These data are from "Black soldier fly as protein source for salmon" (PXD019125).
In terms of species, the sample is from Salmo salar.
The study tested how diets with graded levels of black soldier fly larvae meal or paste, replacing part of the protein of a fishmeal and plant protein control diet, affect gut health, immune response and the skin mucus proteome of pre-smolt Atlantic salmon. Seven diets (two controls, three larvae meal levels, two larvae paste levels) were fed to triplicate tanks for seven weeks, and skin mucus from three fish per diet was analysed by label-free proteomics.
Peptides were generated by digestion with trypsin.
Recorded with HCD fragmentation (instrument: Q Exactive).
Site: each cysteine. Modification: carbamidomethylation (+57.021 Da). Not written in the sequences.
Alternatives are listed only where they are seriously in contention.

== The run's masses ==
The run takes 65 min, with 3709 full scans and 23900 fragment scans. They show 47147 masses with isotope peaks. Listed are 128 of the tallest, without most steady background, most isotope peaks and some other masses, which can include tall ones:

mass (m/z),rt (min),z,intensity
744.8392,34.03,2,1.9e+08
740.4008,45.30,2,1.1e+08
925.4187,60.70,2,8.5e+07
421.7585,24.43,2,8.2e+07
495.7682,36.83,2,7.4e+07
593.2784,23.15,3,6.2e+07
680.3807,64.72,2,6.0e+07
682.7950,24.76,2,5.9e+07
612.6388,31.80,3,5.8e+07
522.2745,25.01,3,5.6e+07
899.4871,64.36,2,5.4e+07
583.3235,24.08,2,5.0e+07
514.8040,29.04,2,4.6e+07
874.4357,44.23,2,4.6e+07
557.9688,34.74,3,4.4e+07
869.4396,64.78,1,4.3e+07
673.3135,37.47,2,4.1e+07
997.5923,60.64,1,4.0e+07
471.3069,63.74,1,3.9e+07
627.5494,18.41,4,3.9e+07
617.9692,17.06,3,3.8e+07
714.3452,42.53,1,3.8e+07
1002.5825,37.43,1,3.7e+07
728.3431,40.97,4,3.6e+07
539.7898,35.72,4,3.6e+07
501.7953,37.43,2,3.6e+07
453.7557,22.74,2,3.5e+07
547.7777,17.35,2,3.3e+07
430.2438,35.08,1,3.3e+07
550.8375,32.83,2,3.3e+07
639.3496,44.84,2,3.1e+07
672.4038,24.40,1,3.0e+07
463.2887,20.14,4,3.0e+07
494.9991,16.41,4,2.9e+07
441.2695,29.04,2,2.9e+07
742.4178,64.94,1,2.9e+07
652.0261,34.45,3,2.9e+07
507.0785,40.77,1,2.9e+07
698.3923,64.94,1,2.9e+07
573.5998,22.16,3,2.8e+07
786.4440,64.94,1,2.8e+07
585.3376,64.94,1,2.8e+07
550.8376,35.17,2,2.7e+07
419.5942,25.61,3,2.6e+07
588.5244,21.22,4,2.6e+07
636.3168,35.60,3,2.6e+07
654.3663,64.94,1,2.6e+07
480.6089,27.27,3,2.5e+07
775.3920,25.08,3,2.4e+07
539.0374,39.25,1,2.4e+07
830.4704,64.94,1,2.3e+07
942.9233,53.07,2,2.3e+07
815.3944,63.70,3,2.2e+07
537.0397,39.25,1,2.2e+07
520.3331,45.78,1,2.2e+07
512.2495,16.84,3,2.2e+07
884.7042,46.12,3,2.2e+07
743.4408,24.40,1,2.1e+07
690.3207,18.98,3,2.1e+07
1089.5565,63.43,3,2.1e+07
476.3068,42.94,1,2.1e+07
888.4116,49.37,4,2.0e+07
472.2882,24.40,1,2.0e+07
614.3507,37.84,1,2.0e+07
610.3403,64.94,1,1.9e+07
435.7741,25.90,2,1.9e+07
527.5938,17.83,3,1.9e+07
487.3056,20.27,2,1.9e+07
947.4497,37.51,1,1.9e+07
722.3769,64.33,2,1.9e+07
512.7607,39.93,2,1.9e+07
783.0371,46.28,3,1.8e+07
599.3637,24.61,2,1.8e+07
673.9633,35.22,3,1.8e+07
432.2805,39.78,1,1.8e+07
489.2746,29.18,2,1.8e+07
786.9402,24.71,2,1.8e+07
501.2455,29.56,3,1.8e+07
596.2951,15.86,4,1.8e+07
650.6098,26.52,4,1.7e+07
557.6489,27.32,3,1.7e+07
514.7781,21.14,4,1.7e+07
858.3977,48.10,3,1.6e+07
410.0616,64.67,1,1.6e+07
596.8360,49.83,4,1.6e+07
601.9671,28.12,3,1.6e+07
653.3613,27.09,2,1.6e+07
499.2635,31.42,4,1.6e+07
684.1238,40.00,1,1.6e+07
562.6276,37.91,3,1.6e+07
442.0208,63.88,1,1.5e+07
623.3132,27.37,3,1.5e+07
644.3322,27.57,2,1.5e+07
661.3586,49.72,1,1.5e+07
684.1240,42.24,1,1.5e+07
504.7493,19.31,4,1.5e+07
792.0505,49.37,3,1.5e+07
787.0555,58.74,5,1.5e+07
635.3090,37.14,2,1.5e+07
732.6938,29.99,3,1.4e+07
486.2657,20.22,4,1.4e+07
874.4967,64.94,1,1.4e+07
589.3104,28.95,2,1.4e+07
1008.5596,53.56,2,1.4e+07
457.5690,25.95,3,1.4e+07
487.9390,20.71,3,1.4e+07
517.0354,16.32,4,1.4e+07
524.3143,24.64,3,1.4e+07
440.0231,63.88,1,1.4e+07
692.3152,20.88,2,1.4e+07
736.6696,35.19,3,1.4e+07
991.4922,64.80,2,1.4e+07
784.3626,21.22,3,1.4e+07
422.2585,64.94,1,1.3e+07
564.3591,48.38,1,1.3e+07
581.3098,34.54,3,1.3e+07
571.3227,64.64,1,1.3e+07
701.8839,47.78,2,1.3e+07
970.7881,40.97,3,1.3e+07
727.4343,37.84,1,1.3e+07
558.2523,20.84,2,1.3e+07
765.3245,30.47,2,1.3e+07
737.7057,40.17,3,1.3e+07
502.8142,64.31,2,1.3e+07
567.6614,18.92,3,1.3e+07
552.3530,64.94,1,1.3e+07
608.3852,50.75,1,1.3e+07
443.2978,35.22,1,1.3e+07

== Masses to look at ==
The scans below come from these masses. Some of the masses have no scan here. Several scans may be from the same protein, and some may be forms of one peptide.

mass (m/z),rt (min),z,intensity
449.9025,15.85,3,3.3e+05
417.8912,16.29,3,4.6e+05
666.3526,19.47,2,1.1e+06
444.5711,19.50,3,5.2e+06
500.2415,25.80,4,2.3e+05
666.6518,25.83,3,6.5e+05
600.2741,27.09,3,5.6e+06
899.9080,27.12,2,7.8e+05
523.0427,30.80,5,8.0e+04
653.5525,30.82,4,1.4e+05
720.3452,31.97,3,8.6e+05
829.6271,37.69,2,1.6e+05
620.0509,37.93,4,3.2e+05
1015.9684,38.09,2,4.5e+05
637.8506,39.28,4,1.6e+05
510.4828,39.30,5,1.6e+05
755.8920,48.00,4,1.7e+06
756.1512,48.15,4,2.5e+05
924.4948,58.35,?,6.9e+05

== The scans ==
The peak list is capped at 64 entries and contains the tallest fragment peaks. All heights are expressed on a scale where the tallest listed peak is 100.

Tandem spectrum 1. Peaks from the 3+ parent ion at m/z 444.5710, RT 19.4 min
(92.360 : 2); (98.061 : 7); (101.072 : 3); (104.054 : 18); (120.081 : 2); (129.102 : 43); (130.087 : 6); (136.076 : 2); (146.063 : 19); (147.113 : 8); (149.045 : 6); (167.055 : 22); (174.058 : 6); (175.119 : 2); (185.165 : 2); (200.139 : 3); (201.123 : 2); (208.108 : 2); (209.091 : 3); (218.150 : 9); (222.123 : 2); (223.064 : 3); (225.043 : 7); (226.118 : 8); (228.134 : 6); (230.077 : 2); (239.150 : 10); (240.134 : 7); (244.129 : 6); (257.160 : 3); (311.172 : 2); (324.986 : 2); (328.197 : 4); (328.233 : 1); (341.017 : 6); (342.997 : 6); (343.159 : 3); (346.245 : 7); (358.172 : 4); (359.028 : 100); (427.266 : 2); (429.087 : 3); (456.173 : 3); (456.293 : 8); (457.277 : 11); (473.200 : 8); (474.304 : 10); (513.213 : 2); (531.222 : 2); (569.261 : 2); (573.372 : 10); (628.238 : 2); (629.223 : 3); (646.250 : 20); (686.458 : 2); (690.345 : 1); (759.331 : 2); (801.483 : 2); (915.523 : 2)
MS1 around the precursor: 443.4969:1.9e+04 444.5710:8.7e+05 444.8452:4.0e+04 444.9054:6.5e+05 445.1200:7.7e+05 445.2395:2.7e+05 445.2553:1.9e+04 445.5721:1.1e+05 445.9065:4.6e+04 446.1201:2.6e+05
Peak assignments: 147.113: y1 +K, 218.150: y2 +A, 346.245: y3 +K, 474.304: y4 +Q, 573.372: y5 +V, 686.458: y6 +L, 801.483: y7 +D, 915.523: y8 +N, 174.058: b1 +(+42.01)-M, 209.091: b3^2 +DK, 531.222: b4 +N, 646.250: b5 +D, 759.331: b6 +L, 129.102: y1-18, 130.087: y1-17, 200.139: y2-18, 201.123: y2-17, 328.233: y3-18, 456.293: y4-18, 457.277: y4-17, 513.213: b4-18, 628.238: b5-18, 629.223: b5-17, 146.063: a1, 328.197: int(QKA), 343.159: int(NDL), 358.172: int(DKN), 427.266: int(VQKA), 473.200: int(DKND), 101.072: Imm-Q, 104.054: Imm-M
Peptide: (+42.01)-MDKNDLVQKAK, 99%

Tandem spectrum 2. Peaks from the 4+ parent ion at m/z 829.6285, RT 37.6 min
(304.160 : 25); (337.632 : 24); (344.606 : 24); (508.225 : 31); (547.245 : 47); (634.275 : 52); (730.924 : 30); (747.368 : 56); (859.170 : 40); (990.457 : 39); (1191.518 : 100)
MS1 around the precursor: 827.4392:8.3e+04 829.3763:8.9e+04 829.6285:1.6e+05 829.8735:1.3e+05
Peak assignments: 304.160: y2 +ER, 547.245: y4 +NE, 634.275: y5 +S, 747.368: y6 +L, 990.457: y9 +GGE, 1191.518: b10
Peptide: LAEQAERYDDMAGAMKSVTEQGGELSNEER isolated at M+1, 60%

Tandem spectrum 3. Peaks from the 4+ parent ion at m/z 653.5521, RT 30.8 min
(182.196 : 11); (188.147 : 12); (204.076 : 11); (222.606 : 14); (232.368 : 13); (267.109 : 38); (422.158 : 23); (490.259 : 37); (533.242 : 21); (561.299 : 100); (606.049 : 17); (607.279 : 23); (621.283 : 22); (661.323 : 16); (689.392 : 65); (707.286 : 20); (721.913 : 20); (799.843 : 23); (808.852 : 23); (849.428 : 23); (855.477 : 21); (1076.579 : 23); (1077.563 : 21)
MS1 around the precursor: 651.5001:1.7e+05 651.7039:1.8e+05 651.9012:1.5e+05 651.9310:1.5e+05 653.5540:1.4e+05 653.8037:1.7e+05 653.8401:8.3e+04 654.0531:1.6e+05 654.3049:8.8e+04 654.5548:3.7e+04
Peak assignments: 490.259: y4, 561.299: y5 +A, 689.392: y6 +K, 849.428: y7 +C, 533.242: y13^3, 267.109: b2 +(+42.01)-SH, 799.843: b13-17^2, 422.158: int(YEE)
Peptide: (+42.01)-SHYEEVKVHGYDEFCKAVSER, 90%

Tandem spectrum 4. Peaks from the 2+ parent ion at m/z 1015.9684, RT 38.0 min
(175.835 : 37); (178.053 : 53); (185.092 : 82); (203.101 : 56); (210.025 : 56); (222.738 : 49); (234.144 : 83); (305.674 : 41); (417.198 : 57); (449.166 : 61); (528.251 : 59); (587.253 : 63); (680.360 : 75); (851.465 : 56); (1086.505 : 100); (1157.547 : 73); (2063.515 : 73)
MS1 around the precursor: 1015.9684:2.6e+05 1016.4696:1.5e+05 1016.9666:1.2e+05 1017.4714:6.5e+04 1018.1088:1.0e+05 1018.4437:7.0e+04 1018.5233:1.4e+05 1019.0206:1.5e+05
Peak assignments: 234.144: y2 +SK, 680.360: y6, 1086.505: y9 +YQD, 1157.547: y10 +A, 203.101: b2 +TT, 417.198: b4 +VD, 185.092: b2-18, 449.166: int(DAFD)
Peptide: TTVDNSQQAYQDAFDISK, 90%

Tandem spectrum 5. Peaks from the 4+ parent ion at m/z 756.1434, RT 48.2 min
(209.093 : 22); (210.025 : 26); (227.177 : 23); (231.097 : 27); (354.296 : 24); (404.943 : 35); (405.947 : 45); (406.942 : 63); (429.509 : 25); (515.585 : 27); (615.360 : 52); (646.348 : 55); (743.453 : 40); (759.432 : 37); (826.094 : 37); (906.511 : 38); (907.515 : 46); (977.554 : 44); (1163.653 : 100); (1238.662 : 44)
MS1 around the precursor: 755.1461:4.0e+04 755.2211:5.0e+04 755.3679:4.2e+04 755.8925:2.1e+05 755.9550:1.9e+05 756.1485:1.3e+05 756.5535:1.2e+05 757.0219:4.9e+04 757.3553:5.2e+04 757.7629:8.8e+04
Peak assignments: 615.360: y6, 743.453: y7 +K, 906.511: y8 +Y, 977.554: y9 +A, 1163.653: y11 +SV, 907.515: y8 M+1
Peptide: SVTEQGGELSNEERNLLSVAYKNVVGAR isolated at M+2, 60%

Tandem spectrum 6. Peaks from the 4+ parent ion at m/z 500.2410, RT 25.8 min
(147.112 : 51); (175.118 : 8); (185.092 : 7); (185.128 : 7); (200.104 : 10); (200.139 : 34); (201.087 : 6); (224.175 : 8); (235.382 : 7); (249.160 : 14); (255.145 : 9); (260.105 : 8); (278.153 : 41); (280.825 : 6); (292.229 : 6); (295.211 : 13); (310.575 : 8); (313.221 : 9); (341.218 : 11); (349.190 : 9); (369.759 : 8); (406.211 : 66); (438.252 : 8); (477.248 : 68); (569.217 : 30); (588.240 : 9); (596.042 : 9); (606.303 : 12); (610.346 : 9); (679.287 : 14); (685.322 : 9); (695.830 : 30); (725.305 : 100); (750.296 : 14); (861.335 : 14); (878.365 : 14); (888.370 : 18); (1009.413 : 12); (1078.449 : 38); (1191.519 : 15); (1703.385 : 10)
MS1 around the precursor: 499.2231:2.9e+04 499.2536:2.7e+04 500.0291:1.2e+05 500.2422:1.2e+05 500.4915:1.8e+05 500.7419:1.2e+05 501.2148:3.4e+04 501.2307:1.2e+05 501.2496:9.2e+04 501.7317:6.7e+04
Peak assignments: 147.112: y1 +K, 278.153: y2 +M, 349.190: y3 +A, 406.211: y4 +G, 477.248: y5 +A, 679.287: y12^2, 200.139: b2 +AK, 313.221: b3 +L, 695.830: b12^2, 295.211: b3-18, 185.128: int(LA), 200.104: int(QA), 201.087: int(AE), 260.105: int(MAG)
Peptide: AKLAEQAERYDDMAGAMK, 99%

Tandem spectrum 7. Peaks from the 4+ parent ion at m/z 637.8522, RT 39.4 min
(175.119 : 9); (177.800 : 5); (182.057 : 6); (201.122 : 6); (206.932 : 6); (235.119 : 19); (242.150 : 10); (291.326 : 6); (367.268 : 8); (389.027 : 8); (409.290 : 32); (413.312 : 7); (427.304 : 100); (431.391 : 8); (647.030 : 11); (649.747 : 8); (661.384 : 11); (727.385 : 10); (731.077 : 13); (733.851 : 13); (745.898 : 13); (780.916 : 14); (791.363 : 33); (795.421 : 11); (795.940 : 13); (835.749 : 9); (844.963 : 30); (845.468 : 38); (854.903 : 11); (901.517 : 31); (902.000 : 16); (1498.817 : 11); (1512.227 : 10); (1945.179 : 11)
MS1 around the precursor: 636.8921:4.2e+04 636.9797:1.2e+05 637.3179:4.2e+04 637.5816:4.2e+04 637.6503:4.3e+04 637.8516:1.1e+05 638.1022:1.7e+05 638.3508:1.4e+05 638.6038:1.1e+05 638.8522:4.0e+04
Peak assignments: 661.384: y5, 745.898: y13^2, 795.421: y14^2 +V, 844.963: y15^2 +V, 901.517: y16^2 +I, 647.030: y17^3 +H, 242.150: b2 +LQ, 845.468: y15^2 M+1
Peptide: LQAEAPHIVVGTPGRVFDMLNRK, 90%

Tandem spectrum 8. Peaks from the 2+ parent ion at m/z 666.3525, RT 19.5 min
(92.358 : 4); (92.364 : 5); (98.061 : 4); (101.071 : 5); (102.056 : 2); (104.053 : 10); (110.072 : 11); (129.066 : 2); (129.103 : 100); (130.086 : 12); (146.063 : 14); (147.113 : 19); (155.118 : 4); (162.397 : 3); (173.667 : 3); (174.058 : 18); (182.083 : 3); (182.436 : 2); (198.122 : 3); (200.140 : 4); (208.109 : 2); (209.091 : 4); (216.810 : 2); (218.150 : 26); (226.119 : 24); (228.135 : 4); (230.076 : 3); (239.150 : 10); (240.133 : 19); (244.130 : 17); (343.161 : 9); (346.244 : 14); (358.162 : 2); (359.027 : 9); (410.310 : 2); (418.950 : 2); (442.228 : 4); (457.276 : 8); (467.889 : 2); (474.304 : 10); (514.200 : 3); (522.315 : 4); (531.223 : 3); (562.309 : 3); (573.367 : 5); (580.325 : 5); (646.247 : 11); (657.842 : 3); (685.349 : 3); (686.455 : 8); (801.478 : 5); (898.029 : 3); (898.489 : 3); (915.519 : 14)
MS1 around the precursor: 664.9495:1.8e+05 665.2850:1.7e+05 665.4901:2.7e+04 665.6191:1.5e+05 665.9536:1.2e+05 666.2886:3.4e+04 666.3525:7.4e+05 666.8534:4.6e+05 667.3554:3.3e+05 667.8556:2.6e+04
Same neutral mass as scan 1, in a different charge state and at about the same time. The peaks in common include that scan's y1, y2, y3, y4, y5, y6, y7 and y8.
Peak assignments: 147.113: y1 +K, 218.150: y2 +A, 346.244: y3 +K, 474.304: y4 +Q, 573.367: y5 +V, 686.455: y6 +L, 801.478: y7 +D, 915.519: y8 +N, 522.315: y9^2 +K, 174.058: b1 +(+42.01)-M, 531.223: b4 +DKN, 646.247: b5 +D, 129.103: y1-18, 130.086: y1-17, 200.140: y2-18, 457.276: y4-17, 898.489: y8-17, 514.200: b4-17, 146.063: a1, 657.842: prec-17^2, 228.135: int(VQ), 230.076: int(ND), 244.130: int(DK), 343.161: int(NDL), 442.228: int(NDLV), 101.071: Imm-Q, 104.053: Imm-M
Peptide: (+42.01)-MDKNDLVQKAK, 99%

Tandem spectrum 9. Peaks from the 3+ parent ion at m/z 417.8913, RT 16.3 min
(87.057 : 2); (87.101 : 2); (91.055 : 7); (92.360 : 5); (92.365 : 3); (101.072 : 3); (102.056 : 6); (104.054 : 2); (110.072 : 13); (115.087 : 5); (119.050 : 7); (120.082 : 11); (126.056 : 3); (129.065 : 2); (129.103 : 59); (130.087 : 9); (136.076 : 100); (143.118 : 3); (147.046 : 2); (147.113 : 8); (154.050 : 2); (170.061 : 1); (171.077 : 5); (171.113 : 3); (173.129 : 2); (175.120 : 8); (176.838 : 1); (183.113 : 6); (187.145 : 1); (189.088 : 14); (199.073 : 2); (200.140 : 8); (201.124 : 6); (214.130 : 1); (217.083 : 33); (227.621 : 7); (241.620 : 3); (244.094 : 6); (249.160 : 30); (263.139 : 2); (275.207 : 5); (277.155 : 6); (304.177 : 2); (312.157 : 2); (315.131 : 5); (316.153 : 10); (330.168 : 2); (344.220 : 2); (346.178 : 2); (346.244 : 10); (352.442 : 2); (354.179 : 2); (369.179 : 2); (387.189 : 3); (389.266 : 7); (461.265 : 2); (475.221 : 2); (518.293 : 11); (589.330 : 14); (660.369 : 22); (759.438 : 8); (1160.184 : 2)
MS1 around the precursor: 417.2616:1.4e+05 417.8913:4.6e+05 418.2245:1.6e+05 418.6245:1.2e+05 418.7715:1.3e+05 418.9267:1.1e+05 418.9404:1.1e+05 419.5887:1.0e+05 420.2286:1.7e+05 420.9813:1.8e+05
Peak assignments: 147.113: y1 +K, 275.207: y2 +K, 346.244: y3 +A, 518.293: y5 +GD, 589.330: y6 +A, 660.369: y7 +A, 759.438: y8 +V, 277.155: b2 +YL, 129.103: y1-18, 130.087: y1-17, 346.178: b3-18, 475.221: b4-18, 249.160: a2, 101.072: int(AG-28), 129.065: int(AG), 143.118: int(VA-28), 171.113: int(VA), 173.129: int(LS-28), 183.113: int(LS-18), 189.088: int(SE-28), 199.073: int(SE-18), 200.140: int(AK), 201.124: int(LS), 217.083: int(SE), 244.094: int(AGD), 312.157: int(LSE-18), 315.131: int(AAGD), 316.153: int(SEV), 330.168: int(LSE), 387.189: int(SEVA), 102.056: Imm-E, 136.076: Imm-Y
Peptide: YLSEVAAGDAKK, 99%

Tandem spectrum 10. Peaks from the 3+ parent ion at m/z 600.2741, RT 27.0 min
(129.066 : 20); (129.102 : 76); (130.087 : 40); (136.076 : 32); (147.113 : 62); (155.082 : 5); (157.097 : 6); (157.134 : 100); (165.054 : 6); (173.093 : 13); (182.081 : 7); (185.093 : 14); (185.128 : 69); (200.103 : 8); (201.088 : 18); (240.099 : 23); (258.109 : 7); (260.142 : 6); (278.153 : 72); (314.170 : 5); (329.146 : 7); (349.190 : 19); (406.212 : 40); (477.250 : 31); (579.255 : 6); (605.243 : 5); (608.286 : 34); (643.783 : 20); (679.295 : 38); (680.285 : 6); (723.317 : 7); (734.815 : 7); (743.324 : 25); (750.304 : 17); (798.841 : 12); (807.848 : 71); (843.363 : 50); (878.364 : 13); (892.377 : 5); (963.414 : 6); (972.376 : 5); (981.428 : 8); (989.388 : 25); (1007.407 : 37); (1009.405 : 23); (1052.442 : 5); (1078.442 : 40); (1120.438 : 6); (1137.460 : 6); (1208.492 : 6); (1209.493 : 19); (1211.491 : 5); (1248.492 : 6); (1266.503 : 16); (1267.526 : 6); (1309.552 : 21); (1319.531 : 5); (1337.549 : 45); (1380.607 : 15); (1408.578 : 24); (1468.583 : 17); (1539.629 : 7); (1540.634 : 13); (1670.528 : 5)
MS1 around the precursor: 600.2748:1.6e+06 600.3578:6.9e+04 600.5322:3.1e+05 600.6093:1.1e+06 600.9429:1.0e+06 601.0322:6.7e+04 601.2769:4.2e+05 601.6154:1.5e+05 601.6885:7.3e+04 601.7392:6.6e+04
Relative to scan 6, this peptide measures about 199.13 Da lighter. Shared peaks include scan 6's y1, y2, y3, y4, y5 and y12^2.
Peak assignments: 147.113: y1 +K, 278.153: y2 +M, 349.190: y3 +A, 406.212: y4 +G, 477.250: y5 +A, 608.286: y6 +M, 723.317: y7 +D, 579.255: y10^2 +RYD, 643.783: y11^2 +E, 679.295: y12^2 +A, 743.324: y13^2 +Q, 807.848: y14^2 +E, 843.363: y15^2 +A, 185.128: b2 +LA, 314.170: b3 +E, 129.102: y1-18, 130.087: y1-17, 260.142: y2-18, 734.815: y13-17^2, 798.841: y14-18^2, 157.134: a2, 129.066: int(AG), 173.093: int(AE-28), 200.103: int(QA), 201.088: int(AE), 240.099: int(EQ-18), 258.109: int(EQ), 329.146: int(AEQ), 136.076: Imm-Y
Peptide: LAEQAERYDDMAGAMK, 99%

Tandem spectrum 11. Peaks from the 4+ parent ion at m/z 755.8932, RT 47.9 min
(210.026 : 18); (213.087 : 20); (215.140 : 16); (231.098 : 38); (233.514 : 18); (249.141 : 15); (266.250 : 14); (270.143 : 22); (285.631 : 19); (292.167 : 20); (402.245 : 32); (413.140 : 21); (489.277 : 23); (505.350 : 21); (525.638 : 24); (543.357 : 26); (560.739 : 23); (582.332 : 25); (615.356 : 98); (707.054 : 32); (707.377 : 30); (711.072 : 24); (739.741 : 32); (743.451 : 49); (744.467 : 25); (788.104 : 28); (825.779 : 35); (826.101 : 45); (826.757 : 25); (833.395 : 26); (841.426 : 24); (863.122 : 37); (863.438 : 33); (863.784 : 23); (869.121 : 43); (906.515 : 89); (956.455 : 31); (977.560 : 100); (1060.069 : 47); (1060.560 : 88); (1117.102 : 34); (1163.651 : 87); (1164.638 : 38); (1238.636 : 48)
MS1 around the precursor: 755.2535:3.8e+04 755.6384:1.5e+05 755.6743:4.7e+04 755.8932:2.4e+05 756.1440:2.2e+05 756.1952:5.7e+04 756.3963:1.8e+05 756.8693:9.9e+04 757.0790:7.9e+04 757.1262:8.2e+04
Peak assignments: 402.245: y4, 615.356: y6 +NV, 743.451: y7 +K, 906.515: y8 +Y, 977.560: y9 +A, 489.277: y9^2, 1163.651: y11 +SV, 582.332: y11^2, 1060.069: y19^2, 707.054: y19^3, 825.779: y23^3, 270.143: b3-18, 213.087: int(TE-18), 231.098: int(TE), 292.167: int(YK)
Peptide: SVTEQGGELSNEERNLLSVAYKNVVGAR isolated at M+1, 55%; else SVTEQGGELSNEERN(+0.98)LLSVAYKNVVGAR, 15%; else SVTEQGGELSN(+0.98)EERNLLSVAYKNVVGAR, 15%

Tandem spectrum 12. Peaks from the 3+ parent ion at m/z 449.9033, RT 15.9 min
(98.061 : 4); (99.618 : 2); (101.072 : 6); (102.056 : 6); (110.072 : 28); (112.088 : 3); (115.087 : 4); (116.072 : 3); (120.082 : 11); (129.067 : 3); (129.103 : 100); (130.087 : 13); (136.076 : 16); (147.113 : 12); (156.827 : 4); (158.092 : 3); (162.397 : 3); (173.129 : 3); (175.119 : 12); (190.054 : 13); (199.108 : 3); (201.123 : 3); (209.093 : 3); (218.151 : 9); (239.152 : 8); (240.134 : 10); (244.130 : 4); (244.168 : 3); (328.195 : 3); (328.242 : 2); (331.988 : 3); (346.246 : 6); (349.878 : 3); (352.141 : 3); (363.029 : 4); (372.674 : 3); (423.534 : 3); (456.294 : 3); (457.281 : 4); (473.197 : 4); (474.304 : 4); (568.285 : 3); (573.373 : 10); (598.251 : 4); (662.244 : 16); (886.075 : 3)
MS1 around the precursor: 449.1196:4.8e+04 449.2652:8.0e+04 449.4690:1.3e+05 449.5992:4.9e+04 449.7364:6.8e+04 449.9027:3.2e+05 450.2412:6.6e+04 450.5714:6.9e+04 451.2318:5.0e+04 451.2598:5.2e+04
Against scan 1, this peptide measures about 16.00 Da heavier. Shared peaks include scan 1's y1, y2, y3, y4 and y5. Moved by the same mass: scan 1's b1 to 190.054, b5 to 662.244.
Peak assignments: 147.113: y1 +K, 218.151: y2 +A, 346.246: y3 +K, 474.304: y4 +Q, 573.373: y5 +V, 190.054: b1 +(+42.01)-M(+15.99), 662.244: b5, 129.103: y1-18, 130.087: y1-17, 201.123: y2-17, 456.294: y4-18, 457.281: y4-17, 598.251: b5-64, 473.197: int(DKND), 101.072: Imm-Q
Peptide: (+42.01)-M(+15.99)DKNDLVQKAK, 99%

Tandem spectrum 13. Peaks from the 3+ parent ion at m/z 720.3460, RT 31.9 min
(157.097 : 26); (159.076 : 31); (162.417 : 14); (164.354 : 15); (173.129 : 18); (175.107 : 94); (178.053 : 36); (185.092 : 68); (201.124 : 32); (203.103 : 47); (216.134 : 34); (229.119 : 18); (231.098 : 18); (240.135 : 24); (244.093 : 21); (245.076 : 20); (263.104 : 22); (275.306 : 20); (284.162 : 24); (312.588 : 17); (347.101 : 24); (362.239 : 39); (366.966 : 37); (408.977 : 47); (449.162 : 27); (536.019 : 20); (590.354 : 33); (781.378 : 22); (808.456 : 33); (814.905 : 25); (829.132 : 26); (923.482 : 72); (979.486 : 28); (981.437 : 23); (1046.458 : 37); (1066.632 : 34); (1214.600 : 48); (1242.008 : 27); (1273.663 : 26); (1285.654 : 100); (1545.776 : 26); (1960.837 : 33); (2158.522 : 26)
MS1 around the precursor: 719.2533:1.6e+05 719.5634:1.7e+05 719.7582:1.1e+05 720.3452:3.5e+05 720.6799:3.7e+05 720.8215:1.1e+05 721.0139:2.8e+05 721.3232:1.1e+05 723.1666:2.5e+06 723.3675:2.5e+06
Relative to scan 4, this peptide measures about 128.09 Da heavier. Shared peaks include that scan's b2. Shifted by that mass: that scan's y2 to 362.239 (y3 here), y6 to 808.456 (y7 here), y9 to 1214.600 (y10 here), y10 to 1285.654 (y11 here).
Peak assignments: 362.239: y3 +SKK, 590.354: y5 +DI, 808.456: y7 +AF, 923.482: y8 +D, 1214.600: y10 +YQ, 1285.654: y11 +A, 814.905: y14^2 +SQQ, 203.103: b2 +TT, 185.092: b2-18, 284.162: b3-18, 175.107: a2, 173.129: int(TV-28), 201.124: int(TV), 216.134: int(SK), 229.119: int(DI), 244.093: int(QD), 263.104: int(FD)
Peptide: TTVDNSQQAYQDAFDISKK, 90%

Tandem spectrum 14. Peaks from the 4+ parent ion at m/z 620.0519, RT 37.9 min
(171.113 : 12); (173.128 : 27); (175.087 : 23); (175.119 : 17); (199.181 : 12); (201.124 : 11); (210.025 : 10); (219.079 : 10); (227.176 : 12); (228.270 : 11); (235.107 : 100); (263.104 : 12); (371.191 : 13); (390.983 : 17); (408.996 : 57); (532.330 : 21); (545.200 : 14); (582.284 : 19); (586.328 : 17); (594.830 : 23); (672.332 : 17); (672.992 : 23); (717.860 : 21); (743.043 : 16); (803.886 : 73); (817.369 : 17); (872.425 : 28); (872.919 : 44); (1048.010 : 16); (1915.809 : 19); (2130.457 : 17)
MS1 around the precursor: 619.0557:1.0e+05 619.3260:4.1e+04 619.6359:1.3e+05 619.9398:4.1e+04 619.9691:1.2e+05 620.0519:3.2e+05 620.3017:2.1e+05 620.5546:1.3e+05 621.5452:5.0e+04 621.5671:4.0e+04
Peak assignments: 175.119: y1 +R, 532.330: y4 +LIM, 594.830: y9^2, 717.860: y11^2 +MD, 803.886: y13^2 +GD, 872.425: y14^2 +H, 672.332: y17^3 +SAL, 263.104: b2 +DF, 235.107: a2, 173.128: int(TV-28), 199.181: int(LI-28), 201.124: int(TV), 227.176: int(LI), 872.919: y14^2 M+1
Peptide: DFTVSALHGDMDQKERDLIMR, 90%

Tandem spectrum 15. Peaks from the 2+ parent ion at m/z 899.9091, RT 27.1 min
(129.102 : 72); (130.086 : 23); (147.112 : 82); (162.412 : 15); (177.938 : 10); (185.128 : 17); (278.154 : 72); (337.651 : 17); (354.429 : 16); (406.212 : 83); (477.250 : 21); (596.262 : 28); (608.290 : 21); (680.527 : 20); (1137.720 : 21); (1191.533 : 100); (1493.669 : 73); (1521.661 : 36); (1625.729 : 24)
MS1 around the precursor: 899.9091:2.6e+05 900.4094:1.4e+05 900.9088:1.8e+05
The same neutral mass as scan 10, at another charge and at about the same time. Recurring here: scan 10's b2, y1, y2, y4, y5 and y6.
Peak assignments: 147.112: y1 +K, 278.154: y2 +M, 406.212: y4 +GA, 477.250: y5 +A, 608.290: y6 +M, 185.128: b2 +LA, 1191.533: b10, 596.262: b10^2, 1521.661: b14, 129.102: y1-18, 130.086: y1-17, 1493.669: a14
Peptide: LAEQAERYDDMAGAMK, 90%

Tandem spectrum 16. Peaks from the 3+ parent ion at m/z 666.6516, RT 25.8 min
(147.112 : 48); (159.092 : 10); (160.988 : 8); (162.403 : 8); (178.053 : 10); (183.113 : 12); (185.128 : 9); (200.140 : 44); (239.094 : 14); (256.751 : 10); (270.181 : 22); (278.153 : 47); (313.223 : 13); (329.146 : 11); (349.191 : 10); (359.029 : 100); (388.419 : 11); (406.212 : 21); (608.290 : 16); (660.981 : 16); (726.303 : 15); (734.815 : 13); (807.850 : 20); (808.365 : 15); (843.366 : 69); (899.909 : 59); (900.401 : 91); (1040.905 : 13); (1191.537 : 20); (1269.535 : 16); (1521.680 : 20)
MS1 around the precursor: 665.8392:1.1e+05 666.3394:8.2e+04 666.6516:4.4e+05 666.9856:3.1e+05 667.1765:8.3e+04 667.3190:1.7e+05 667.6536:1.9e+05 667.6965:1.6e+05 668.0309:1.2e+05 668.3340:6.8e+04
Same neutral mass as scan 6, in a different charge state and at about the same time. The peaks in common include scan 6's b2, b3, y1, y2, y3 and y4.
Peak assignments: 147.112: y1 +K, 278.153: y2 +M, 349.191: y3 +A, 406.212: y4 +G, 608.290: y6 +MA, 807.850: y14^2, 843.366: y15^2 +A, 899.909: y16^2 +L, 200.140: b2 +AK, 313.223: b3 +L, 1269.535: y11-17, 734.815: y13-17^2, 183.113: b2-17, 660.981: prec-17^3, 185.128: int(LA), 329.146: int(AEQ)
Peptide: AKLAEQAERYDDMAGAMK, 99%

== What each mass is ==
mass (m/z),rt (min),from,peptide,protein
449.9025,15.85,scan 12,(+42.01)-M(+15.99)DKNDLVQKAK,14-3-3 protein beta/alpha-2 (A0A1S3LHE4)
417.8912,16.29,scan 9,YLSEVAAGDAKK,14-3-3 protein beta/alpha-2 (A0A1S3LHE4)
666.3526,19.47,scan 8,(+42.01)-MDKNDLVQKAK,14-3-3 protein beta/alpha-2 (A0A1S3LHE4)
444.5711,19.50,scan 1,(+42.01)-MDKNDLVQKAK,14-3-3 protein beta/alpha-2 (A0A1S3LHE4)
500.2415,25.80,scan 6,AKLAEQAERYDDMAGAMK,14-3-3 protein beta/alpha-2 (A0A1S3LHE4)
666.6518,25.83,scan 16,AKLAEQAERYDDMAGAMK,14-3-3 protein beta/alpha-2 (A0A1S3LHE4)
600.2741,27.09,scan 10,LAEQAERYDDMAGAMK,14-3-3 protein beta/alpha-2 (A0A1S3LHE4)
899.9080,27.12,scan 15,LAEQAERYDDMAGAMK,14-3-3 protein beta/alpha-2 (A0A1S3LHE4)
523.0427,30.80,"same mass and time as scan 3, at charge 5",(+42.01)-SHYEEVKVHGYDEFCKAVSER,TXD17
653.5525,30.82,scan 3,(+42.01)-SHYEEVKVHGYDEFCKAVSER,TXD17
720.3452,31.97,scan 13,TTVDNSQQAYQDAFDISKK,14-3-3 protein beta/alpha-2 (A0A1S3LHE4)
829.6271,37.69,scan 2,LAEQAERYDDMAGAMKSVTEQGGELSNEER isolated at M+1 (uncertain),"14-3-3 protein beta/alpha-2 (A0A1S3LHE4), if the peptide is right"
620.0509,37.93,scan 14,DFTVSALHGDMDQKERDLIMR,RNA helicase (A0A1S3N962)
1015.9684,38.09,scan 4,TTVDNSQQAYQDAFDISK,14-3-3 protein beta/alpha-2 (A0A1S3LHE4)
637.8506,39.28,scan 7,LQAEAPHIVVGTPGRVFDMLNRK,RNA helicase (A0A1S3N962)
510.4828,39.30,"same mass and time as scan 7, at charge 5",LQAEAPHIVVGTPGRVFDMLNRK,RNA helicase (A0A1S3N962)
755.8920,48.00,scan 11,SVTEQGGELSNEERNLLSVAYKNVVGAR isolated at M+1 (uncertain),14-3-3 protein beta/alpha-2 (A0A1S3LHE4)
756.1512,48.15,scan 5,SVTEQGGELSNEERNLLSVAYKNVVGAR isolated at M+2 (uncertain),"14-3-3 protein beta/alpha-2 (A0A1S3LHE4), if the peptide is right"
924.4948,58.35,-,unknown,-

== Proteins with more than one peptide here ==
- Scans 1, 4, 6, 8, 9, 10, 11, 12, 13, 15 and 16: 7 peptides of 14-3-3 protein beta/alpha-2 (LOC106566654, A0A1S3LHE4). These scans cover residues 1-55 and 128-158 of its 244 residues. Scans 2 and 5 may belong here too.
- Scans 7 and 14: 2 peptides of RNA helicase (LOC106577905, A0A1S3N962). These scans cover residues 148-170 and 297-317 of its 407 residues.